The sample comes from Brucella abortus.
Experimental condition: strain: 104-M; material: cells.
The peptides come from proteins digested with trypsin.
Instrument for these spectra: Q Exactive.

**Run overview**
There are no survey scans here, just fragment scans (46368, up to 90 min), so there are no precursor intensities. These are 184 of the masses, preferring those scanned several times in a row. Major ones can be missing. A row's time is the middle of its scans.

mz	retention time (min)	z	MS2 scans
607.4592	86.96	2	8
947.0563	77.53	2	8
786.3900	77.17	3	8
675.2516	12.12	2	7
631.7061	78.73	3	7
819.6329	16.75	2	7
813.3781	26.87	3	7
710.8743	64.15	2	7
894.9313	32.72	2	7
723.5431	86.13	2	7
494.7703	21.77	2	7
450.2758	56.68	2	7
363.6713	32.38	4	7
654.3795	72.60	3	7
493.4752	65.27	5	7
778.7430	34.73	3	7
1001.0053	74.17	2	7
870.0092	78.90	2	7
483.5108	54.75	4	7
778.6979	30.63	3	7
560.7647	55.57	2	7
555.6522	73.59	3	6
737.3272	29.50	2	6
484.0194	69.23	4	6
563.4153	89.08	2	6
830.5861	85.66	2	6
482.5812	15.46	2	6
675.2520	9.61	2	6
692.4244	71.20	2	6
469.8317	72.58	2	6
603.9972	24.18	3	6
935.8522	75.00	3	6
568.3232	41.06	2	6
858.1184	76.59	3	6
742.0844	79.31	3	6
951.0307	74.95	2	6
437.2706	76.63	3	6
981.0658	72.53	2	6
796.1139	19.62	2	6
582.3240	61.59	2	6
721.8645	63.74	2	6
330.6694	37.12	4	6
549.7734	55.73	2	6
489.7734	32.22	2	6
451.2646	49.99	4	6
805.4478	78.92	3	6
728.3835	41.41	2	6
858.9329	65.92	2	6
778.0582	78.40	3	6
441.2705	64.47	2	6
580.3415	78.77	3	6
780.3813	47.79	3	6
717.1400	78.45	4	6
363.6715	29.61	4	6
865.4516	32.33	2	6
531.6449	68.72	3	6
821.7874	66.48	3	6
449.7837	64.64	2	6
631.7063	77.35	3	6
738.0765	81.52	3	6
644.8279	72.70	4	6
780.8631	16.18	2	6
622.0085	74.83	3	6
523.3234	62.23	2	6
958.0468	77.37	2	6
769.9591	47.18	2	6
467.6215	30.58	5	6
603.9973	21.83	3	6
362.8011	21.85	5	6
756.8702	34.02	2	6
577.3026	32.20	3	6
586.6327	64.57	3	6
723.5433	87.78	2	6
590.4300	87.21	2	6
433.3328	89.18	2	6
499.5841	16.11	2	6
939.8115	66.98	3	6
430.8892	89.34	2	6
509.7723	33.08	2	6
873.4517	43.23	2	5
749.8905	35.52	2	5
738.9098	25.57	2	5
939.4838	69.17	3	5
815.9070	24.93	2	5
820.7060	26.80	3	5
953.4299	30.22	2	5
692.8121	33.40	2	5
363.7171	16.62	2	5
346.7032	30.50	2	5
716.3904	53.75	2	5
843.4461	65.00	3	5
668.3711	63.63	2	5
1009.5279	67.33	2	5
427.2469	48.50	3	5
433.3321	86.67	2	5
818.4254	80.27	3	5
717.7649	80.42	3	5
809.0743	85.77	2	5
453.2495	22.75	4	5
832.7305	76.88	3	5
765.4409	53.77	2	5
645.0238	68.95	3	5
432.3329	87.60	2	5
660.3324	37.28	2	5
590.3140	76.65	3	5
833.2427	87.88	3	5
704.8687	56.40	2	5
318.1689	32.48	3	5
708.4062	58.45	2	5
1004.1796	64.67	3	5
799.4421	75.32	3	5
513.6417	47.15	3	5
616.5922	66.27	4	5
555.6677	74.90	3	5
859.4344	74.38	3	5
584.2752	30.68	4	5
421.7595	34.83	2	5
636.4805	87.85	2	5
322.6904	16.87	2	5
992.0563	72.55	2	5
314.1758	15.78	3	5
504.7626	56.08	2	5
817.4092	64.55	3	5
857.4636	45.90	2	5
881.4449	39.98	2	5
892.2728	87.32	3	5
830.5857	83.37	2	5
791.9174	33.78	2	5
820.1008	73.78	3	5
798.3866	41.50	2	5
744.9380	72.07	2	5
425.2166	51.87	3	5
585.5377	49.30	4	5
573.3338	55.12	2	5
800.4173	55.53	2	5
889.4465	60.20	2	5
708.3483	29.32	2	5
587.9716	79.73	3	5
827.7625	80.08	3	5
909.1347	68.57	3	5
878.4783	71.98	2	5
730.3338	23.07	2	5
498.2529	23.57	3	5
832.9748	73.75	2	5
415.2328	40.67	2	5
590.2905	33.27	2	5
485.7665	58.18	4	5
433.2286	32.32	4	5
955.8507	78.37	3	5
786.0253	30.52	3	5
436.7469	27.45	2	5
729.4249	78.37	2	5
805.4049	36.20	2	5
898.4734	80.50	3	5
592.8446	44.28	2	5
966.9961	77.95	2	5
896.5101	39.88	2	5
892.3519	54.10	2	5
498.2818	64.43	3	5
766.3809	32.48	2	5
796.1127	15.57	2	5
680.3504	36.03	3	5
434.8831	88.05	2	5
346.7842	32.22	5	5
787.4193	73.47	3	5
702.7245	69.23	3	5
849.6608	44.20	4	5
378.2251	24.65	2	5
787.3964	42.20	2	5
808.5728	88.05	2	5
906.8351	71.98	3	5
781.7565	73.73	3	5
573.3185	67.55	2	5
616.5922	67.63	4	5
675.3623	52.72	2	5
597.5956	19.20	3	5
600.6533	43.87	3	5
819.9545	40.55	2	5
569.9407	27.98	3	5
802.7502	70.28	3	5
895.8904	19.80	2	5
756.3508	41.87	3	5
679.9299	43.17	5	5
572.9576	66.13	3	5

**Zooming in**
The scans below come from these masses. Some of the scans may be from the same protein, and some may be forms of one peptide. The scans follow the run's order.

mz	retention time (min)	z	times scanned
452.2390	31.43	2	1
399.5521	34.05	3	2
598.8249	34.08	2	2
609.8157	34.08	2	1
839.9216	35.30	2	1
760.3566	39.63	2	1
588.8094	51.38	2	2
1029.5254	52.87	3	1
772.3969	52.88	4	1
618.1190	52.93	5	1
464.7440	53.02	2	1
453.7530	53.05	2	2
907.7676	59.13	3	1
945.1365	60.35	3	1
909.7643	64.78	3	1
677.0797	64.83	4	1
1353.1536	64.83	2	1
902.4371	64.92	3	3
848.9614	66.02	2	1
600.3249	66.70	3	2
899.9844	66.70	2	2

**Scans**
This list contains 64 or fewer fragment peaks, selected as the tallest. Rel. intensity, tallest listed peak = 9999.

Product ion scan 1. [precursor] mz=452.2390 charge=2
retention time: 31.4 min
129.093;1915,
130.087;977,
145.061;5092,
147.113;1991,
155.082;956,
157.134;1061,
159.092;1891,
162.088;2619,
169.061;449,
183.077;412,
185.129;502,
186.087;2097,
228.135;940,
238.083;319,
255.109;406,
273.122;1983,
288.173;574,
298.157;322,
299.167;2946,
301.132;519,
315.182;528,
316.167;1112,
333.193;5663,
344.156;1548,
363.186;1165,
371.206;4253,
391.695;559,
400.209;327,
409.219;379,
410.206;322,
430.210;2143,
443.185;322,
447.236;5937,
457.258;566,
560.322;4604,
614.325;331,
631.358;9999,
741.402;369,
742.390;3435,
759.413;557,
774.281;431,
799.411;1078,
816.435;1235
Labelled peaks: 147.113 [y1], 333.193 [y2], 447.236 [y3], 560.322 [y4], 631.358 [y5], 759.413 [y6], 816.435 [y7], 145.061 [b2], 273.122 [b3], 344.156 [b4], 130.087 [y1-NH3], 315.182 [y2-H2O], 316.167 [y2-NH3], 430.210 [y3-NH3], 614.325 [y5-NH3], 742.390 [y6-NH3], 799.411 [y7-NH3], 400.209 [y7-NH3 2+], 255.109 [b3-H2O], 157.134 [int. AL-CO], 185.129 [int. AL], 186.087 [int. GQ], 228.135 [int. LN], 301.132 [int. NW], 159.092 [immonium W]
Proposed peptides:
  SGQALNWK (prob. 99%)
From: DUF3597 domain-containing protein (BruAb2_0856, Q577D7)

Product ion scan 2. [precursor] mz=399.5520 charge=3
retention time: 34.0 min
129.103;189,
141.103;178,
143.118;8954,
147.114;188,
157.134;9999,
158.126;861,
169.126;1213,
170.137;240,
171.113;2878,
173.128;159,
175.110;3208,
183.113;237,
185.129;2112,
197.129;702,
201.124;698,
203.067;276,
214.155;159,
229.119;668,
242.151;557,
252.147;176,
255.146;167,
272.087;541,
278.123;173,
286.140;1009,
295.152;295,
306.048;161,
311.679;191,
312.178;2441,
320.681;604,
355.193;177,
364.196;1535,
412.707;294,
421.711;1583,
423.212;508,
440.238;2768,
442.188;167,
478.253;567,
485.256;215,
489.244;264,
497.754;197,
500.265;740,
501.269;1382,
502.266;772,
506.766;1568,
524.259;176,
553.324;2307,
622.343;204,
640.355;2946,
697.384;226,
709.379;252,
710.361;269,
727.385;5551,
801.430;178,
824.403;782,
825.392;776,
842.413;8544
Labelled peaks: 312.178 [y2], 440.238 [y3], 553.324 [y4], 640.355 [y5], 320.681 [y5 2+], 727.385 [y6], 364.196 [y6 2+], 842.413 [y7], 421.711 [y7 2+], 478.253 [y8 2+], 506.766 [y9 2+], 185.129 [b2], 242.151 [b3], 295.152 [y2-NH3], 423.212 [y3-NH3], 622.343 [y5-H2O], 311.679 [y5-H2O 2+], 709.379 [y6-H2O], 710.361 [y6-NH3], 355.193 [y6-H2O 2+], 824.403 [y7-H2O], 825.392 [y7-NH3], 412.707 [y7-H2O 2+], 497.754 [y9-H2O 2+], 157.134 [a2], 214.155 [a3], 143.118 [int. LG-CO], 171.113 [int. LG], 173.128 [int. SL-CO], 183.113 [int. SL-H2O], 201.124 [int. SL], 203.067 [int. DS], 229.119 [int. LD], 286.140 [int. GLD]
Proposed peptides:
  ALGLDSSLQHR (prob. 99%)
From: DUF3597 domain-containing protein (BruAb2_0856, Q577D7)

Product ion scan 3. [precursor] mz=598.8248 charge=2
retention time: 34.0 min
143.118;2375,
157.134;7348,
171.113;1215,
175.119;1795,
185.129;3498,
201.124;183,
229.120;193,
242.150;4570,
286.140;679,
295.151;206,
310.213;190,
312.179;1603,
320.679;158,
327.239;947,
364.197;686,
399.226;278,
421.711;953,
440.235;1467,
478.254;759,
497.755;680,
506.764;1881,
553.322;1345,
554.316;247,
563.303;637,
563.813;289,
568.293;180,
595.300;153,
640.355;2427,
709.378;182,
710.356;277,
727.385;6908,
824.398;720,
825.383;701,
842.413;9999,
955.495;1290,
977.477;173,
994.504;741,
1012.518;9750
Same neutral mass as scan 2, at another charge and at about the same time. Shared peaks include that scan's y5, y5 2+, y6, y6 2+, y7, y7 2+, y8 2+ and y9 2+.
Labelled peaks: 175.119 [y1], 312.179 [y2], 440.235 [y3], 553.322 [y4], 640.355 [y5], 320.679 [y5 2+], 727.385 [y6], 364.197 [y6 2+], 842.413 [y7], 421.711 [y7 2+], 955.495 [y8], 478.254 [y8 2+], 1012.518 [y9], 506.764 [y9 2+], 563.303 [y10 2+], 185.129 [b2], 242.150 [b3], 295.151 [y2-NH3], 709.378 [y6-H2O], 710.356 [y6-NH3], 824.398 [y7-H2O], 825.383 [y7-NH3], 994.504 [y9-H2O], 497.755 [y9-H2O 2+], 157.134 [a2], 143.118 [int. LG-CO], 171.113 [int. LG], 201.124 [int. SL], 229.120 [int. LD], 286.140 [int. GLD], 399.226 [int. LGLD]
Proposed peptides:
  ALGLDSSLQHR (prob. 99%)
From: DUF3597 domain-containing protein (BruAb2_0856, Q577D7)

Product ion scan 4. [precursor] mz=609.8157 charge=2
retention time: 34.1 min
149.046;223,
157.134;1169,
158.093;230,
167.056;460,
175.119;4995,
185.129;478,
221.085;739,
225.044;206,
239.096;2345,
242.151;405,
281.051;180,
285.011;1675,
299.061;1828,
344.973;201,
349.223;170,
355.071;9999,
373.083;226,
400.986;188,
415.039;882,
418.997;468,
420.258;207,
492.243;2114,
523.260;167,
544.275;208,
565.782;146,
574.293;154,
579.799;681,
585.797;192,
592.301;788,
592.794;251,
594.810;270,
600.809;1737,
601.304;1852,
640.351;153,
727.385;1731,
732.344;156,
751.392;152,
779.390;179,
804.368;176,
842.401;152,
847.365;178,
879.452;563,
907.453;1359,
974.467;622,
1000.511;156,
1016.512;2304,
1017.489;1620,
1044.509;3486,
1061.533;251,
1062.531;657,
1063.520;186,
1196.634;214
Relative to scan 3, this peptide measures about 21.98 Da heavier. The peaks in common include that scan's b2, b3, y1, y5 and y6. Shifted by that mass, divided by the ion's charge: scan 3's y10 2+ to 574.293.
Labelled peaks: 175.119 [y1], 640.351 [y5], 727.385 [y6], 574.293 [y10 2+], 185.129 [b2], 242.151 [b3], 492.243 [b5], 779.390 [b8], 907.453 [b9], 1044.509 [b10], 158.093 [y1-NH3], 847.365 [y7-NH3], 565.782 [y10-NH3 2+], 157.134 [a2], 751.392 [a8], 879.452 [a9], 1016.512 [a10], 600.809 [prec-H2O 2+], 601.304 [prec-NH3 2+]
Proposed peptides:
  ALGLDSSLQHR with a sodium ion in place of a proton (+21.982 Da) (unlocalised) (prob. 90%)
From: DUF3597 domain-containing protein (BruAb2_0856, Q577D7)

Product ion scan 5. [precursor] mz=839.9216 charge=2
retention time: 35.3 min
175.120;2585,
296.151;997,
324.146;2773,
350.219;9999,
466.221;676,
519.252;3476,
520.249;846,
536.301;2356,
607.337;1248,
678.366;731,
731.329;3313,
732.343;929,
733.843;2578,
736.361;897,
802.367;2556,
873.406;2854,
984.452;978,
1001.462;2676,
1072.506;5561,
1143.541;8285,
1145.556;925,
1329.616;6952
Labelled peaks: 175.120 [y1], 519.252 [y4], 731.329 [y6], 802.367 [y7], 873.406 [y8], 1001.462 [y9], 1072.506 [y10], 1143.541 [y11], 1329.616 [y12], 733.843 [y13 2+], 350.219 [b3], 536.301 [b4], 607.337 [b5], 678.366 [b6], 984.452 [y9-NH3], 296.151 [int. HW-CO], 324.146 [int. HW], 466.221 [int. HWAA]
Proposed peptides:
  VIHWAAQAAPDTQDR (prob. 99%)
From: Hypothetical FrnE (BruAb2_0647, Q577X6)

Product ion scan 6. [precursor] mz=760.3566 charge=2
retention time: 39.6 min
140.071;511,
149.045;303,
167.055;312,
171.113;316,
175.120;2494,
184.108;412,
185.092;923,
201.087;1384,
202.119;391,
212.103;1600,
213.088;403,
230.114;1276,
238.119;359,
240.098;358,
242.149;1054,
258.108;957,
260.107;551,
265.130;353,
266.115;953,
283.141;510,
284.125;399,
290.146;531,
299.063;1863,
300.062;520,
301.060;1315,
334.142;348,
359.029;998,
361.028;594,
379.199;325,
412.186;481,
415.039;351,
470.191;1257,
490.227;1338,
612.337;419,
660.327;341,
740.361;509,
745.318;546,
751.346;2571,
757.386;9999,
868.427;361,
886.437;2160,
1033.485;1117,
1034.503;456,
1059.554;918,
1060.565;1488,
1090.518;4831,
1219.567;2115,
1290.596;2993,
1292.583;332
Labelled peaks: 175.120 [y1], 290.146 [y2], 490.227 [y4], 660.327 [y6], 757.386 [y7], 379.199 [y7 2+], 886.437 [y8], 1033.485 [y9], 1090.518 [y10], 1219.567 [y11], 1290.596 [y12], 230.114 [b2], 740.361 [y7-NH3], 868.427 [y8-H2O], 212.103 [b2-H2O], 213.088 [b2-NH3], 283.141 [b3-H2O], 284.125 [b3-NH3], 412.186 [b4-H2O], 470.191 [b5-NH3], 745.318 [b7-H2O], 202.119 [a2], 751.346 [prec-H2O 2+], 171.113 [int. GI], 201.087 [int. AE], 240.098 [int. AEG-H2O], 242.149 [int. GIA], 258.108 [int. AEG], 334.142 [int. EGF]
Proposed peptides:
  QTAEGFEPGIAEDR (prob. 99%)
From: Hypothetical FrnE (BruAb2_0647, Q577X6)

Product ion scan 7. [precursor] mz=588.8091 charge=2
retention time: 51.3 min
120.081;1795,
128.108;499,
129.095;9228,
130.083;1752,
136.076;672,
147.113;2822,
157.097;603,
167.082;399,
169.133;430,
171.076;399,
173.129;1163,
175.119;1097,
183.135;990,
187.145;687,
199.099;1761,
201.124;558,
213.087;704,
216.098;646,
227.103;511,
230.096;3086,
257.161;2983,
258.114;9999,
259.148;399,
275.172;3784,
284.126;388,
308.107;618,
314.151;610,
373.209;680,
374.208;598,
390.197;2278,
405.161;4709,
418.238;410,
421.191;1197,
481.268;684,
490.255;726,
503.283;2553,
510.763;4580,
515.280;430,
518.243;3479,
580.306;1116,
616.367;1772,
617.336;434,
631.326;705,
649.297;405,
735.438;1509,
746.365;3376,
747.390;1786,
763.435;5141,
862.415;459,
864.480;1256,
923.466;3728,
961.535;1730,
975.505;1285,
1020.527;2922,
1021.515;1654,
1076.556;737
Labelled peaks: 147.113 [y1], 275.172 [y2], 390.197 [y3], 503.283 [y4], 616.367 [y5], 763.435 [y6], 923.466 [y7], 1020.527 [y8], 510.763 [y8 2+], 157.097 [b2], 257.161 [y2-H2O], 405.161 [int. PC(+57.02)F], 421.191 [int. C(+57.02)FI], 518.243 [int. PC(+57.02)FI], 631.326 [int. PC(+57.02)FII], 120.081 [immonium F]
Proposed peptides:
  GVPC(+57.02)FIIDQK (prob. 99%)
From: Hypothetical FrnE (BruAb2_0647, Q577X6)

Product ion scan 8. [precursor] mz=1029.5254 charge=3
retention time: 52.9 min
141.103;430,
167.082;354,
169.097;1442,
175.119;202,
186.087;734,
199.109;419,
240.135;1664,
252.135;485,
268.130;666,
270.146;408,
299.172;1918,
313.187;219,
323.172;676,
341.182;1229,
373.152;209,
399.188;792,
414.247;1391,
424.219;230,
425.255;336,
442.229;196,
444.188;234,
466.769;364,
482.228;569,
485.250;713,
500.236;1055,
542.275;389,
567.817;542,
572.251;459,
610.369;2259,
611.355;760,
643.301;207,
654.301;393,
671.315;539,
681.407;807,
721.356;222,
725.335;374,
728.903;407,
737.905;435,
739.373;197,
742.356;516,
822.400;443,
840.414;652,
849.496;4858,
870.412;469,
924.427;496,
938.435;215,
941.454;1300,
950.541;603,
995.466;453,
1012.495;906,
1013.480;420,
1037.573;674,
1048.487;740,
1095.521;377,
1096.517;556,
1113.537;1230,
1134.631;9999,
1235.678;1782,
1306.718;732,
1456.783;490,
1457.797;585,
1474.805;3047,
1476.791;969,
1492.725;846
Labelled peaks: 175.119 [y1], 414.247 [y4], 610.369 [y6], 681.407 [y7], 849.496 [y9], 425.255 [y9 2+], 950.541 [y10], 1037.573 [y11], 1134.631 [y12], 567.817 [y12 2+], 1235.678 [y13], 1306.718 [y14], 1474.805 [y16], 737.905 [y16 2+], 186.087 [b2], 299.172 [b3], 485.250 [b4], 542.275 [b5], 671.315 [b6], 742.356 [b7], 870.412 [b8], 941.454 [b9], 1012.495 [b10], 1113.537 [b11], 466.769 [y10-H2O 2+], 1456.783 [y16-H2O], 1457.797 [y16-NH3], 728.903 [y16-H2O 2+], 725.335 [b7-NH3], 924.427 [b9-NH3], 995.466 [b10-NH3], 1095.521 [b11-H2O], 1096.517 [b11-NH3], 141.103 [int. PA-CO], 169.097 [int. PA], 199.109 [int. TP], 240.135 [int. PAA], 252.135 [int. ATP-H2O], 270.146 [int. ATP], 341.182 [int. AATP], 373.152 [int. WGE], 399.188 [int. PTAE], 444.188 [int. WGEA], 500.236 [int. PTAET]
Proposed peptides:
  NAIWGEAQAATPTAETPAATPSTPAAPVPAAR (prob. 99%)
From: DUF3597 domain-containing protein (BruAb2_0856, Q577D7)

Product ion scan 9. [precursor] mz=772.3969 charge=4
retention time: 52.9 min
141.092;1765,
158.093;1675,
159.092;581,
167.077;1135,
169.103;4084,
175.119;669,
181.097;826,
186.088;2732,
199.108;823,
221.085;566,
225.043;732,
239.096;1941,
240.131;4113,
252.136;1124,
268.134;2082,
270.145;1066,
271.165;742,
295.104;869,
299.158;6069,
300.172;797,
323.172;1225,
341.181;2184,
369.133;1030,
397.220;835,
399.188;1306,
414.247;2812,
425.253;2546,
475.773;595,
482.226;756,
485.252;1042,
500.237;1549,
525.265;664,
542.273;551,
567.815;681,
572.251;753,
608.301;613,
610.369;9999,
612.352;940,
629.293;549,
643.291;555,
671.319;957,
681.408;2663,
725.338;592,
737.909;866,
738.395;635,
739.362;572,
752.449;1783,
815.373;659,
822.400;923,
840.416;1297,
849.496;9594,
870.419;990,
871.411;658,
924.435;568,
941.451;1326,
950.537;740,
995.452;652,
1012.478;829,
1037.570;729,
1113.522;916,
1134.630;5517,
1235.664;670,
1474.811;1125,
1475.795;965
The same neutral mass as scan 8, at another charge and at about the same time. Recurring here: scan 8's y9 2+, y10, y11, y12, y12 2+, y13, y16 and y16 2+.
Labelled peaks: 175.119 [y1], 414.247 [y4], 610.369 [y6], 681.408 [y7], 752.449 [y8], 849.496 [y9], 425.253 [y9 2+], 950.537 [y10], 475.773 [y10 2+], 1037.570 [y11], 1134.630 [y12], 567.815 [y12 2+], 1235.664 [y13], 1474.811 [y16], 737.909 [y16 2+], 186.088 [b2], 485.252 [b4], 542.273 [b5], 671.319 [b6], 870.419 [b8], 941.451 [b9], 1012.478 [b10], 1113.522 [b11], 300.172 [y3-NH3], 397.220 [y4-NH3], 725.338 [b7-NH3], 924.435 [b9-NH3], 995.452 [b10-NH3], 158.093 [a2], 181.097 [int. TP-H2O], 199.108 [int. TP], 252.136 [int. ATP-H2O], 270.145 [int. ATP], 341.181 [int. AATP], 399.188 [int. PTAE], 500.237 [int. PTAET], 525.265 [int. PAATPS], 159.092 [immonium W]
Proposed peptides:
  NAIWGEAQAATPTAETPAATPSTPAAPVPAAR (prob. 99%)
From: DUF3597 domain-containing protein (BruAb2_0856, Q577D7)

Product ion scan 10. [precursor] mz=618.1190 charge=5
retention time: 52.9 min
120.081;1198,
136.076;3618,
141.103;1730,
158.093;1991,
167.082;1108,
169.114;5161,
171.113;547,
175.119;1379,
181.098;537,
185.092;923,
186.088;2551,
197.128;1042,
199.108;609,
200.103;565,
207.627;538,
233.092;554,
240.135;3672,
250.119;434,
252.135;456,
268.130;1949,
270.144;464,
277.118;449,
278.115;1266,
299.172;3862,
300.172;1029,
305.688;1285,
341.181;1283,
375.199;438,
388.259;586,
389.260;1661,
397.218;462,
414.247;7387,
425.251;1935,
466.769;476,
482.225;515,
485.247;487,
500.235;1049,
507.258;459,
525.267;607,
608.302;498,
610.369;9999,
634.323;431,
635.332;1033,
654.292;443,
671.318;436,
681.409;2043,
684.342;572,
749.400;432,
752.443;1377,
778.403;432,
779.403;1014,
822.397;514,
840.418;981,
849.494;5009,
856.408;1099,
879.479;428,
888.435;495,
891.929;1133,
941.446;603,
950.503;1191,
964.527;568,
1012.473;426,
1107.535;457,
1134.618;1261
The same neutral mass as scan 9, at another charge and at about the same time. Recurring here: that scan's y1, y4, y6, y7, y8, y9, y9 2+ and y12.
Labelled peaks: 175.119 [y1], 414.247 [y4], 207.627 [y4 2+], 610.369 [y6], 305.688 [y6 2+], 681.409 [y7], 752.443 [y8], 849.494 [y9], 425.251 [y9 2+], 1134.618 [y12], 186.088 [b2], 299.172 [b3], 485.247 [b4], 671.318 [b6], 941.446 [b9], 1012.473 [b10], 300.172 [y3-NH3], 397.218 [y4-NH3], 466.769 [y10-H2O 2+], 654.292 [b6-NH3], 158.093 [a2], 167.082 [int. PS-H2O], 171.113 [int. TP-CO], 181.098 [int. TP-H2O], 185.092 [int. PS], 197.128 [int. PV], 199.108 [int. TP], 200.103 [int. AQ], 240.135 [int. PAA], 252.135 [int. ATP-H2O], 270.144 [int. ATP], 341.181 [int. AATP], 500.235 [int. PTAET], 525.267 [int. PAATPS]
Proposed peptides:
  NAIWGEAQAATPTAETPAATPSTPAAPVPAAR (prob. 90%)
From: DUF3597 domain-containing protein (BruAb2_0856, Q577D7)

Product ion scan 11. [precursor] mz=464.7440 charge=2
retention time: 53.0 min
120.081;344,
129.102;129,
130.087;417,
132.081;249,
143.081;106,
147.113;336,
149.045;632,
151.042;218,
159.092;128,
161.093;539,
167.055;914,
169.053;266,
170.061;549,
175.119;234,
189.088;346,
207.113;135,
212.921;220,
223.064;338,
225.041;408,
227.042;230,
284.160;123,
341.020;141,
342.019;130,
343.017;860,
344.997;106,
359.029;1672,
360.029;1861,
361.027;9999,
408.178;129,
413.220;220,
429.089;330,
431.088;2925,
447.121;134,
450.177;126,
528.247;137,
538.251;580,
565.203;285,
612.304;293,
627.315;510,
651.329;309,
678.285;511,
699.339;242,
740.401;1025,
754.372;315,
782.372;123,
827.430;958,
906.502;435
Labelled peaks: 147.113 [y1], 528.247 [y4], 627.315 [y5], 740.401 [y6], 827.430 [y7], 189.088 [b2], 538.251 [b5], 651.329 [b6], 782.372 [b7], 129.102 [y1-H2O], 130.087 [y1-NH3], 284.160 [b3-H2O], 161.093 [a2]
Proposed peptides:
  TSIVDLMK + a sodium ion in place of a proton (+21.982 Da) (site open) (prob. 90%)
From: DUF3597 domain-containing protein (BruAb2_0856, Q577D7)

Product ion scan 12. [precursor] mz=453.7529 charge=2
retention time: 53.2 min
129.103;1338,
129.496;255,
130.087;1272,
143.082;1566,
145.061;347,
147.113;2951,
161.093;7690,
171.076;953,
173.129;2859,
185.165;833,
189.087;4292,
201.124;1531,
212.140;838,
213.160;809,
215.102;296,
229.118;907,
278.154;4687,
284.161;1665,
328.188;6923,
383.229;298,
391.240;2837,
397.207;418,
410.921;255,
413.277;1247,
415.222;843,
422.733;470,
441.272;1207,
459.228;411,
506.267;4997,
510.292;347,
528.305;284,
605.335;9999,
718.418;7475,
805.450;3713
Compared with scan 11, this peptide measures about 21.98 Da lighter. The peaks in common include scan 11's b2 and y1. Moved by the same mass: that scan's y4 to 506.267, y5 to 605.335, y6 to 718.418, y7 to 805.450.
Labelled peaks: 147.113 [y1], 278.154 [y2], 391.240 [y3], 506.267 [y4], 605.335 [y5], 718.418 [y6], 805.450 [y7], 189.087 [b2], 129.103 [y1-H2O], 130.087 [y1-NH3], 171.076 [b2-H2O], 284.161 [b3-H2O], 383.229 [b4-H2O], 161.093 [a2], 173.129 [int. SI-CO], 185.165 [int. IV-CO], 201.124 [int. SI], 213.160 [int. IV], 215.102 [int. VD], 229.118 [int. DL], 328.188 [int. IVD], 415.222 [int. SIVD], 441.272 [int. IVDL], 459.228 [int. VDLM]
Proposed peptides:
  TSIVDLMK (prob. 99%)
From: DUF3597 domain-containing protein (BruAb2_0856, Q577D7)

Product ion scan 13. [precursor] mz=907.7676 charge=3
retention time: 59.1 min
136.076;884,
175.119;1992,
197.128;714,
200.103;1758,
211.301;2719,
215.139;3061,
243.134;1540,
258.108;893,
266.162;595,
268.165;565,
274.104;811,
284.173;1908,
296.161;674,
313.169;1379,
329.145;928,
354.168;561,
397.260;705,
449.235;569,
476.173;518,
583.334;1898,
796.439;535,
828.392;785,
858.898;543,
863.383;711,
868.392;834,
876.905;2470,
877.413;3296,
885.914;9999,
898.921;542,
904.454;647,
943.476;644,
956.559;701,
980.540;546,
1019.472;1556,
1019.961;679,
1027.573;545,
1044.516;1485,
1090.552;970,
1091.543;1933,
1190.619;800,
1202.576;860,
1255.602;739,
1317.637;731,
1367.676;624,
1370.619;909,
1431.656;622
Labelled peaks: 284.173 [y2], 397.260 [y3], 583.334 [y4], 796.439 [y6], 943.476 [y7], 1044.516 [y8], 1202.576 [y10], 1317.637 [y11], 1431.656 [y12], 858.898 [y15 2+], 1019.472 [y18 2+], 243.134 [b2], 904.454 [b8], 266.162 [y2-H2O], 296.161 [b3-H2O], 215.139 [a2], 274.104 [int. TGD], 329.145 [int. AQE], 136.076 [immonium Y]
Proposed peptides:
  ELAQELGYTGDINDSATM(+15.99)NVWLHK (prob. 99%)
From: DUF3597 domain-containing protein (BruAb2_0856, Q577D7)

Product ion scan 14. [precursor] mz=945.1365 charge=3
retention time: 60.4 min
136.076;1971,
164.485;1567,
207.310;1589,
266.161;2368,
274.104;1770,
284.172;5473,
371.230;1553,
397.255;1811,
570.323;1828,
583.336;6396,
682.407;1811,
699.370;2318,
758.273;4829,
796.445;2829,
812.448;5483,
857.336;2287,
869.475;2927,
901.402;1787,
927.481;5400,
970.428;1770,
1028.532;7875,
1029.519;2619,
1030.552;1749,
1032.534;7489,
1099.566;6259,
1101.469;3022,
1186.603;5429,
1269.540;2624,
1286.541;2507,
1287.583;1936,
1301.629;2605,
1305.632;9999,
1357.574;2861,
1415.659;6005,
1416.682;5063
Relative to scan 13, the neutral mass is about 112.11 Da heavier. The peaks in common include that scan's y2, y3, y4 and y6.
Labelled peaks: 284.172 [y2], 397.255 [y3], 583.336 [y4], 682.407 [y5], 796.445 [y6], 927.481 [y7], 1028.532 [y8], 1099.566 [y9], 1186.603 [y10], 1301.629 [y11], 1415.659 [y12], 371.230 [b3], 570.323 [b5], 699.370 [b6], 812.448 [b7], 869.475 [b8], 1032.534 [b9], 1305.632 [b12], 266.161 [y2-H2O], 274.104 [int. TGD], 136.076 [immonium Y]
Proposed peptides:
  KELAQELGYTGDINDSATMNVWLHK (prob. 99%)
From: DUF3597 domain-containing protein (BruAb2_0856, Q577D7)

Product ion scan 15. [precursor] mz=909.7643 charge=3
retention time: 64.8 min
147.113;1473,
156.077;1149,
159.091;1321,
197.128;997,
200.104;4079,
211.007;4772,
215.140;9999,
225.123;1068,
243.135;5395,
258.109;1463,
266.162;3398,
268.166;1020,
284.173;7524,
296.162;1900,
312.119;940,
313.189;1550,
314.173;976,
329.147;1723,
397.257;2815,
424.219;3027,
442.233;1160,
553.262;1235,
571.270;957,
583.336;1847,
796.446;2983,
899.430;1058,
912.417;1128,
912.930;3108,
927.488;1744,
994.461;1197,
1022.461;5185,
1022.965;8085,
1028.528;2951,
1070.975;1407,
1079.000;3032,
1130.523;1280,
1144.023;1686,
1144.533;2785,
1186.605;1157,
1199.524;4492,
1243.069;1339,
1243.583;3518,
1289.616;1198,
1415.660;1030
Relative to scan 13, this peptide measures about 5.99 Da heavier. The peaks in common include scan 13's b2, y2, y3, y4 and y6. Moved by the same mass, divided by the ion's charge: scan 13's y18 2+ to 1022.461.
Labelled peaks: 147.113 [y1], 284.173 [y2], 397.257 [y3], 583.336 [y4], 796.446 [y6], 927.488 [y7], 1028.528 [y8], 1186.605 [y10], 1415.660 [y12], 912.417 [y16 2+], 1022.461 [y18 2+], 1079.000 [y19 2+], 1243.069 [y22 2+], 243.135 [b2], 314.173 [b3], 442.233 [b4], 571.270 [b5], 1199.524 [b11], 266.162 [y2-H2O], 225.123 [b2-H2O], 296.162 [b3-H2O], 424.219 [b4-H2O], 553.262 [b5-H2O], 215.140 [a2], 200.104 [int. AQ], 258.109 [int. QE], 313.189 [int. LAQ], 329.147 [int. AQE], 159.091 [immonium W], 1022.965 [y18 2+ iso1]
Proposed peptides:
  ELAQELGYTGDINDSATMNVWLHK with a sodium ion in place of a proton (+21.982 Da); the site is not settled (prob. 90%)
From: DUF3597 domain-containing protein (BruAb2_0856, Q577D7)

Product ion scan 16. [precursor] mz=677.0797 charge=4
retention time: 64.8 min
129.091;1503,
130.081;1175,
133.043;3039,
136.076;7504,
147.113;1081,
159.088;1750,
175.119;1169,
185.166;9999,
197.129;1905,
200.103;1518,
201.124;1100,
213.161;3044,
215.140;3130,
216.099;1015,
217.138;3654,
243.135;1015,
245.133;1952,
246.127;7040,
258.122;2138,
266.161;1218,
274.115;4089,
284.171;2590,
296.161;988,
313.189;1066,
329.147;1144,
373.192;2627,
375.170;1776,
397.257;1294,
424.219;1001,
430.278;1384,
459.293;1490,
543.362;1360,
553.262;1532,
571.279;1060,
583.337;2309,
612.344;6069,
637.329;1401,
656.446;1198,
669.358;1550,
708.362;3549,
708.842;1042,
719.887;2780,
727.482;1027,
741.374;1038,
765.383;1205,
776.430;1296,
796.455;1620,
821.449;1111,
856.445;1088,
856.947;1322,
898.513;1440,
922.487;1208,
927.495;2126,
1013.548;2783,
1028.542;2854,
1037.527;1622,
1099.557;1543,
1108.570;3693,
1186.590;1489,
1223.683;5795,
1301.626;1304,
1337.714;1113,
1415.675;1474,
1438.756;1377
Relative to scan 13, this peptide measures about 15.99 Da lighter. Recurring here: that scan's b2, y2, y3, y4 and y6. Shifted by that mass: scan 13's y7 to 927.495, y8 to 1028.542, y10 to 1186.590, y11 to 1301.626, y12 to 1415.675.
Labelled peaks: 147.113 [y1], 284.171 [y2], 397.257 [y3], 583.337 [y4], 796.455 [y6], 927.495 [y7], 1028.542 [y8], 1099.557 [y9], 1186.590 [y10], 1301.626 [y11], 1415.675 [y12], 243.135 [b2], 571.279 [b5], 741.374 [b7], 266.161 [y2-H2O], 296.161 [b3-H2O], 424.219 [b4-H2O], 553.262 [b5-H2O], 215.140 [a2], 313.189 [int. LAQ], 329.147 [int. AQE], 136.076 [immonium Y]
Proposed peptides:
  ELAQELGYTGDINDSATMNVWLHK (prob. 99%)
From: DUF3597 domain-containing protein (BruAb2_0856, Q577D7)

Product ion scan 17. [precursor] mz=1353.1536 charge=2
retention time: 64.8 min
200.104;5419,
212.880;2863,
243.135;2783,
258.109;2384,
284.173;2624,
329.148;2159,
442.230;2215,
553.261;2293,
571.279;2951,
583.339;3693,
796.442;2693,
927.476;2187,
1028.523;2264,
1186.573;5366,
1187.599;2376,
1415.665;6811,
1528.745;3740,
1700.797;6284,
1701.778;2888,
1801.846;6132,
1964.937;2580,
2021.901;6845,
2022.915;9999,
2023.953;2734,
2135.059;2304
The same neutral mass as scan 16, in a different charge state and at about the same time. The peaks in common include scan 16's b2, b5, y2, y4, y6, y7, y8 and y12.
Labelled peaks: 284.173 [y2], 583.339 [y4], 796.442 [y6], 927.476 [y7], 1028.523 [y8], 1415.665 [y12], 1528.745 [y13], 1700.797 [y15], 1801.846 [y16], 1964.937 [y17], 2021.901 [y18], 2135.059 [y19], 243.135 [b2], 442.230 [b4], 571.279 [b5], 553.261 [b5-H2O], 200.104 [int. AQ], 258.109 [int. QE], 2022.915 [y18 iso1]
Proposed peptides:
  ELAQELGYTGDINDSATMNVWLHK (prob. 99%)
From: DUF3597 domain-containing protein (BruAb2_0856, Q577D7)

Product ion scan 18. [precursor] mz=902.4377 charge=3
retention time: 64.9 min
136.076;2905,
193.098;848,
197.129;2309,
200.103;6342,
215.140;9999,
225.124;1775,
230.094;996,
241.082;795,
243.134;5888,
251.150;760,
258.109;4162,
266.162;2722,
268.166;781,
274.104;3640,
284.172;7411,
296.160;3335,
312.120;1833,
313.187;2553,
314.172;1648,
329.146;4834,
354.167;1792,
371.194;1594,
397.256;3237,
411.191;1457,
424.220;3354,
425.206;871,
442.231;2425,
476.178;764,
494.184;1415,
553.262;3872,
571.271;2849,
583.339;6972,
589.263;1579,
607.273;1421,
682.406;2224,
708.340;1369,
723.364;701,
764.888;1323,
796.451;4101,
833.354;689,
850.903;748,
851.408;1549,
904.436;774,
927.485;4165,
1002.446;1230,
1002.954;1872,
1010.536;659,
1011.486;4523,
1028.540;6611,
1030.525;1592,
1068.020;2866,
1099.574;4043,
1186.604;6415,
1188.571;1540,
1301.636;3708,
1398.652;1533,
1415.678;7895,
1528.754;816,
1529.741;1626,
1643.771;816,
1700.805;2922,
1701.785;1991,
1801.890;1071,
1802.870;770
The same neutral mass as scan 17, at another charge and at about the same time. Recurring here: scan 17's y2, y4, y6, y7, y8, y12, y13 and y15.
Labelled peaks: 284.172 [y2], 397.256 [y3], 583.339 [y4], 682.406 [y5], 796.451 [y6], 927.485 [y7], 1028.540 [y8], 1099.574 [y9], 1186.604 [y10], 1301.636 [y11], 1415.678 [y12], 708.340 [y12 2+], 1528.754 [y13], 764.888 [y13 2+], 1643.771 [y14], 1700.805 [y15], 850.903 [y15 2+], 1801.890 [y16], 1011.486 [y18 2+], 1068.020 [y19 2+], 243.134 [b2], 314.172 [b3], 442.231 [b4], 571.271 [b5], 904.436 [b8], 266.162 [y2-H2O], 1010.536 [y8-H2O], 1398.652 [y12-NH3], 1002.954 [y18-NH3 2+], 225.124 [b2-H2O], 296.160 [b3-H2O], 424.220 [b4-H2O], 425.206 [b4-NH3], 553.262 [b5-H2O], 723.364 [b7-H2O], 215.140 [a2], 200.103 [int. AQ], 251.150 [int. LH], 258.109 [int. QE], 274.104 [int. TGD], 313.187 [int. LAQ], 329.146 [int. AQE], 371.194 [int. QEL], 136.076 [immonium Y]
Proposed peptides:
  ELAQELGYTGDINDSATMNVWLHK (prob. 99%)
From: DUF3597 domain-containing protein (BruAb2_0856, Q577D7)

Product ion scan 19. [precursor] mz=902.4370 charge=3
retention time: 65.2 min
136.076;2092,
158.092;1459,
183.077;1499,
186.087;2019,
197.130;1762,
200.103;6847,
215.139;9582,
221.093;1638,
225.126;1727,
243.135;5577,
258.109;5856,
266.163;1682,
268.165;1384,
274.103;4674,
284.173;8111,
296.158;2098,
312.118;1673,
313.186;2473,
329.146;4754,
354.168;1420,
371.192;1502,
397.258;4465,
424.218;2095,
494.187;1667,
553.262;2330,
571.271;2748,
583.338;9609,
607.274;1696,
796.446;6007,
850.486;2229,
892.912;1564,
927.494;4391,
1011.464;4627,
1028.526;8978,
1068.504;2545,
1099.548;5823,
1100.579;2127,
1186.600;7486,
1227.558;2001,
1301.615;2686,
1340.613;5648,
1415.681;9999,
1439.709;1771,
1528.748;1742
Same neutral mass as scan 16, at another charge and at about the same time. The peaks in common include scan 16's y3, y4, y6, y7, y8, y10, y11 and y12.
Labelled peaks: 284.173 [y2], 397.258 [y3], 583.338 [y4], 796.446 [y6], 927.494 [y7], 1028.526 [y8], 1186.600 [y10], 1301.615 [y11], 1415.681 [y12], 1528.748 [y13], 1011.464 [y18 2+], 243.135 [b2], 571.271 [b5], 266.163 [y2-H2O], 892.912 [y16-NH3 2+], 225.126 [b2-H2O], 296.158 [b3-H2O], 424.218 [b4-H2O], 553.262 [b5-H2O], 215.139 [a2], 200.103 [int. AQ], 221.093 [int. GY], 258.109 [int. QE], 274.103 [int. TGD], 313.186 [int. LAQ], 329.146 [int. AQE], 371.192 [int. QEL], 136.076 [immonium Y]
Proposed peptides:
  ELAQELGYTGDINDSATMNVWLHK (prob. 99%)
From: DUF3597 domain-containing protein (BruAb2_0856, Q577D7)

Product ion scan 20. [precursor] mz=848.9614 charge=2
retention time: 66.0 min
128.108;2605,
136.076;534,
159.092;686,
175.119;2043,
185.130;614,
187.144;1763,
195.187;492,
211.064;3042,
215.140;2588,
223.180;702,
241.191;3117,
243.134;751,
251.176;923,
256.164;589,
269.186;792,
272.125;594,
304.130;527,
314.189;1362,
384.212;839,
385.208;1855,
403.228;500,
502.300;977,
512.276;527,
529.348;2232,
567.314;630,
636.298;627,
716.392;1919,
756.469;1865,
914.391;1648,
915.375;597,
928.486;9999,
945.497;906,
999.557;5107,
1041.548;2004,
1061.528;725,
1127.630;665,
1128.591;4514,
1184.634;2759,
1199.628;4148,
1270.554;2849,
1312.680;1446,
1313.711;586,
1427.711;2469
Labelled peaks: 175.119 [y1], 716.392 [y6], 1041.548 [y9], 1128.591 [y10], 1199.628 [y11], 243.134 [b2], 385.208 [b4], 512.276 [y9-H2O 2+], 215.140 [a2], 256.164 [int. AAL], 272.125 [int. EAA]
Proposed peptides:
  LEAALASLPDVEAEIR (prob. 99%)
From: Hypothetical FrnE (BruAb2_0647, Q577X6)

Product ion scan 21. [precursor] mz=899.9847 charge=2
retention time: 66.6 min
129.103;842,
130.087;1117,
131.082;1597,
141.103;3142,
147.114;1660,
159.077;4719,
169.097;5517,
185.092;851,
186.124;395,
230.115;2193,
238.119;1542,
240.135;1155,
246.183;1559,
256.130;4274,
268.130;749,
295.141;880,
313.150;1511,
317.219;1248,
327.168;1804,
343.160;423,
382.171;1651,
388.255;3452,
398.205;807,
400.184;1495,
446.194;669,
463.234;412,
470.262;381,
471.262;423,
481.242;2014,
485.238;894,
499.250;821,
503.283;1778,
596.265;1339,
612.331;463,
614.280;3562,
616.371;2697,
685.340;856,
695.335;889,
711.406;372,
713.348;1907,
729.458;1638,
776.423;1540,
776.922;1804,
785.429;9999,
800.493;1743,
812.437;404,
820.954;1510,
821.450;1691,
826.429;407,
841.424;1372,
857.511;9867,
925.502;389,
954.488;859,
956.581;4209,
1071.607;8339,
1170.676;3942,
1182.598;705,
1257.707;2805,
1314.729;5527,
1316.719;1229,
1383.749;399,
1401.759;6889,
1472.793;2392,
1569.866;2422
Labelled peaks: 147.114 [y1], 246.183 [y2], 317.219 [y3], 388.255 [y4], 503.283 [y5], 616.371 [y6], 729.458 [y7], 800.493 [y8], 857.511 [y9], 956.581 [y10], 1071.607 [y11], 1170.676 [y12], 1257.707 [y13], 1314.729 [y14], 1401.759 [y15], 1472.793 [y16], 1569.866 [y17], 785.429 [y17 2+], 820.954 [y18 2+], 159.077 [b2], 230.115 [b3], 327.168 [b4], 398.205 [b5], 485.238 [b6], 129.103 [y1-H2O], 130.087 [y1-NH3], 1383.749 [y15-H2O], 776.423 [y17-H2O 2+], 776.922 [y17-NH3 2+], 812.437 [y18-NH3 2+], 131.082 [a2], 141.103 [int. AP-CO], 169.097 [int. AP], 238.119 [int. PAS-H2O], 240.135 [int. AAP], 256.130 [int. PAS], 313.150 [int. PASG], 343.160 [int. DVGA], 400.184 [int. PASGS], 499.250 [int. PASGSV], 821.450 [y18 2+ iso1]
Proposed peptides:
  SAAPASGSVDVGAILDAAVK (prob. 99%)
From: DUF3597 domain-containing protein (BruAb2_0856, Q577D7)

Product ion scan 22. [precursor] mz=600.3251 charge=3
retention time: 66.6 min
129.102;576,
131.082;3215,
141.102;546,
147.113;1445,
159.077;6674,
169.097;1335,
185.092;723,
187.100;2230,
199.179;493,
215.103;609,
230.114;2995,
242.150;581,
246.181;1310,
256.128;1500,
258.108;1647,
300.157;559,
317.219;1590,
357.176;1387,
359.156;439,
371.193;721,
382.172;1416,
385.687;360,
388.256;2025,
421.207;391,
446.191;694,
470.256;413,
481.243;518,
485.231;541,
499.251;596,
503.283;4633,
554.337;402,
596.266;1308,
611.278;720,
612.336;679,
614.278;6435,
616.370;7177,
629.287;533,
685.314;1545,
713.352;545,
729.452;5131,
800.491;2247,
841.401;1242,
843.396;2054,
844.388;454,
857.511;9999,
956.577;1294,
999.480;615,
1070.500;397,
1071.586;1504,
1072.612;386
Same neutral mass as scan 21, in a different charge state and at about the same time. Recurring here: that scan's y3, y4, y5, y6, y7, y8, y9 and y10.
Labelled peaks: 147.113 [y1], 246.181 [y2], 317.219 [y3], 388.256 [y4], 503.283 [y5], 616.370 [y6], 729.452 [y7], 800.491 [y8], 857.511 [y9], 956.577 [y10], 159.077 [b2], 230.114 [b3], 485.231 [b6], 629.287 [b8], 843.396 [b10], 999.480 [b12], 1070.500 [b13], 129.102 [y1-H2O], 611.278 [b8-H2O], 131.082 [a2], 141.102 [int. AP-CO], 169.097 [int. AP], 215.103 [int. VD], 242.150 [int. GAI], 256.128 [int. PAS], 258.108 [int. DAA], 300.157 [int. LDA], 357.176 [int. DAAV], 359.156 [int. GSVD], 371.193 [int. VDVG], 499.251 [int. PASGSV]
Proposed peptides:
  SAAPASGSVDVGAILDAAVK (prob. 99%)
From: DUF3597 domain-containing protein (BruAb2_0856, Q577D7)

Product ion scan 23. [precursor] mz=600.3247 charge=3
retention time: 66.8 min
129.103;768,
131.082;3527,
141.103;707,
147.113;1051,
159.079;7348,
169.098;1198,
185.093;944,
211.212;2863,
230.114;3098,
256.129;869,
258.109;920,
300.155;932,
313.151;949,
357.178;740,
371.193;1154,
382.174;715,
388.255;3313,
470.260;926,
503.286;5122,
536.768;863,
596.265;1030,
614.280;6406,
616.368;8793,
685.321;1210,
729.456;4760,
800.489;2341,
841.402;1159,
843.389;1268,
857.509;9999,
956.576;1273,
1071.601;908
The same precursor as scan 22 and at about the same time. The peaks in common include scan 22's y1, y4, y5, y6, y7, y8, y9 and y10.
Labelled peaks: 147.113 [y1], 388.255 [y4], 503.286 [y5], 616.368 [y6], 729.456 [y7], 800.489 [y8], 857.509 [y9], 956.576 [y10], 1071.601 [y11], 159.079 [b2], 230.114 [b3], 843.389 [b10], 129.103 [y1-H2O], 131.082 [a2], 141.103 [int. AP-CO], 169.098 [int. AP], 256.129 [int. PAS], 258.109 [int. DAA], 300.155 [int. LDA], 313.151 [int. PASG], 357.178 [int. DAAV], 371.193 [int. VDVG]
Proposed peptides:
  SAAPASGSVDVGAILDAAVK (prob. 99%)
From: DUF3597 domain-containing protein (BruAb2_0856, Q577D7)

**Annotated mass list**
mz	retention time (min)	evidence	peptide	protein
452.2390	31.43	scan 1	SGQALNWK	DUF3597 domain-containing protein (Q577D7)
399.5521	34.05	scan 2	ALGLDSSLQHR	DUF3597 domain-containing protein (Q577D7)
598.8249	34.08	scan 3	ALGLDSSLQHR	DUF3597 domain-containing protein (Q577D7)
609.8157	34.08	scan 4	ALGLDSSLQHR, carrying a sodium ion in place of a proton (+21.982 Da) at an undetermined site	DUF3597 domain-containing protein (Q577D7)
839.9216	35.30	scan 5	VIHWAAQAAPDTQDR	Hypothetical FrnE (Q577X6)
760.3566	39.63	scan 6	QTAEGFEPGIAEDR	Hypothetical FrnE (Q577X6)
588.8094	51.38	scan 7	GVPC(+57.02)FIIDQK	Hypothetical FrnE (Q577X6)
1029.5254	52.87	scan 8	NAIWGEAQAATPTAETPAATPSTPAAPVPAAR	DUF3597 domain-containing protein (Q577D7)
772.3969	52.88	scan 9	NAIWGEAQAATPTAETPAATPSTPAAPVPAAR	DUF3597 domain-containing protein (Q577D7)
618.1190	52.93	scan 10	NAIWGEAQAATPTAETPAATPSTPAAPVPAAR	DUF3597 domain-containing protein (Q577D7)
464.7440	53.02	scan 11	TSIVDLMK plus a sodium ion in place of a proton (+21.982 Da), site not determined	DUF3597 domain-containing protein (Q577D7)
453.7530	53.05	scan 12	TSIVDLMK	DUF3597 domain-containing protein (Q577D7)
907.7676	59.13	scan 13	ELAQELGYTGDINDSATM(+15.99)NVWLHK	DUF3597 domain-containing protein (Q577D7)
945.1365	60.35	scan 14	KELAQELGYTGDINDSATMNVWLHK	DUF3597 domain-containing protein (Q577D7)
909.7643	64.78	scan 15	ELAQELGYTGDINDSATMNVWLHK with a sodium ion in place of a proton (+21.982 Da) (unlocalised)	DUF3597 domain-containing protein (Q577D7)
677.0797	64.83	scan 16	ELAQELGYTGDINDSATMNVWLHK	DUF3597 domain-containing protein (Q577D7)
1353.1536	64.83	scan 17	ELAQELGYTGDINDSATMNVWLHK	DUF3597 domain-containing protein (Q577D7)
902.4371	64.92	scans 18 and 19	ELAQELGYTGDINDSATMNVWLHK	DUF3597 domain-containing protein (Q577D7)
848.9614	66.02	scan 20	LEAALASLPDVEAEIR	Hypothetical FrnE (Q577X6)
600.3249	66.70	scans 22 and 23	SAAPASGSVDVGAILDAAVK	DUF3597 domain-containing protein (Q577D7)
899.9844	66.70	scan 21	SAAPASGSVDVGAILDAAVK	DUF3597 domain-containing protein (Q577D7)

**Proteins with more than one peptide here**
- Scans 1, 2, 3, 4, 8, 9, 10, 11, 12, 13, 14, 15, 16, 17, 18, 19, 21, 22 and 23: 7 peptides of DUF3597 domain-containing protein (BruAb2_0856, Q577D7). These scans cover residues 9-60 and 62-113 of its 130 residues.
- Scans 5, 6, 7 and 20: 4 peptides of Hypothetical FrnE (BruAb2_0647, Q577X6). These scans cover residues 26-41, 107-121, 184-193 and 211-224 of its 224 residues.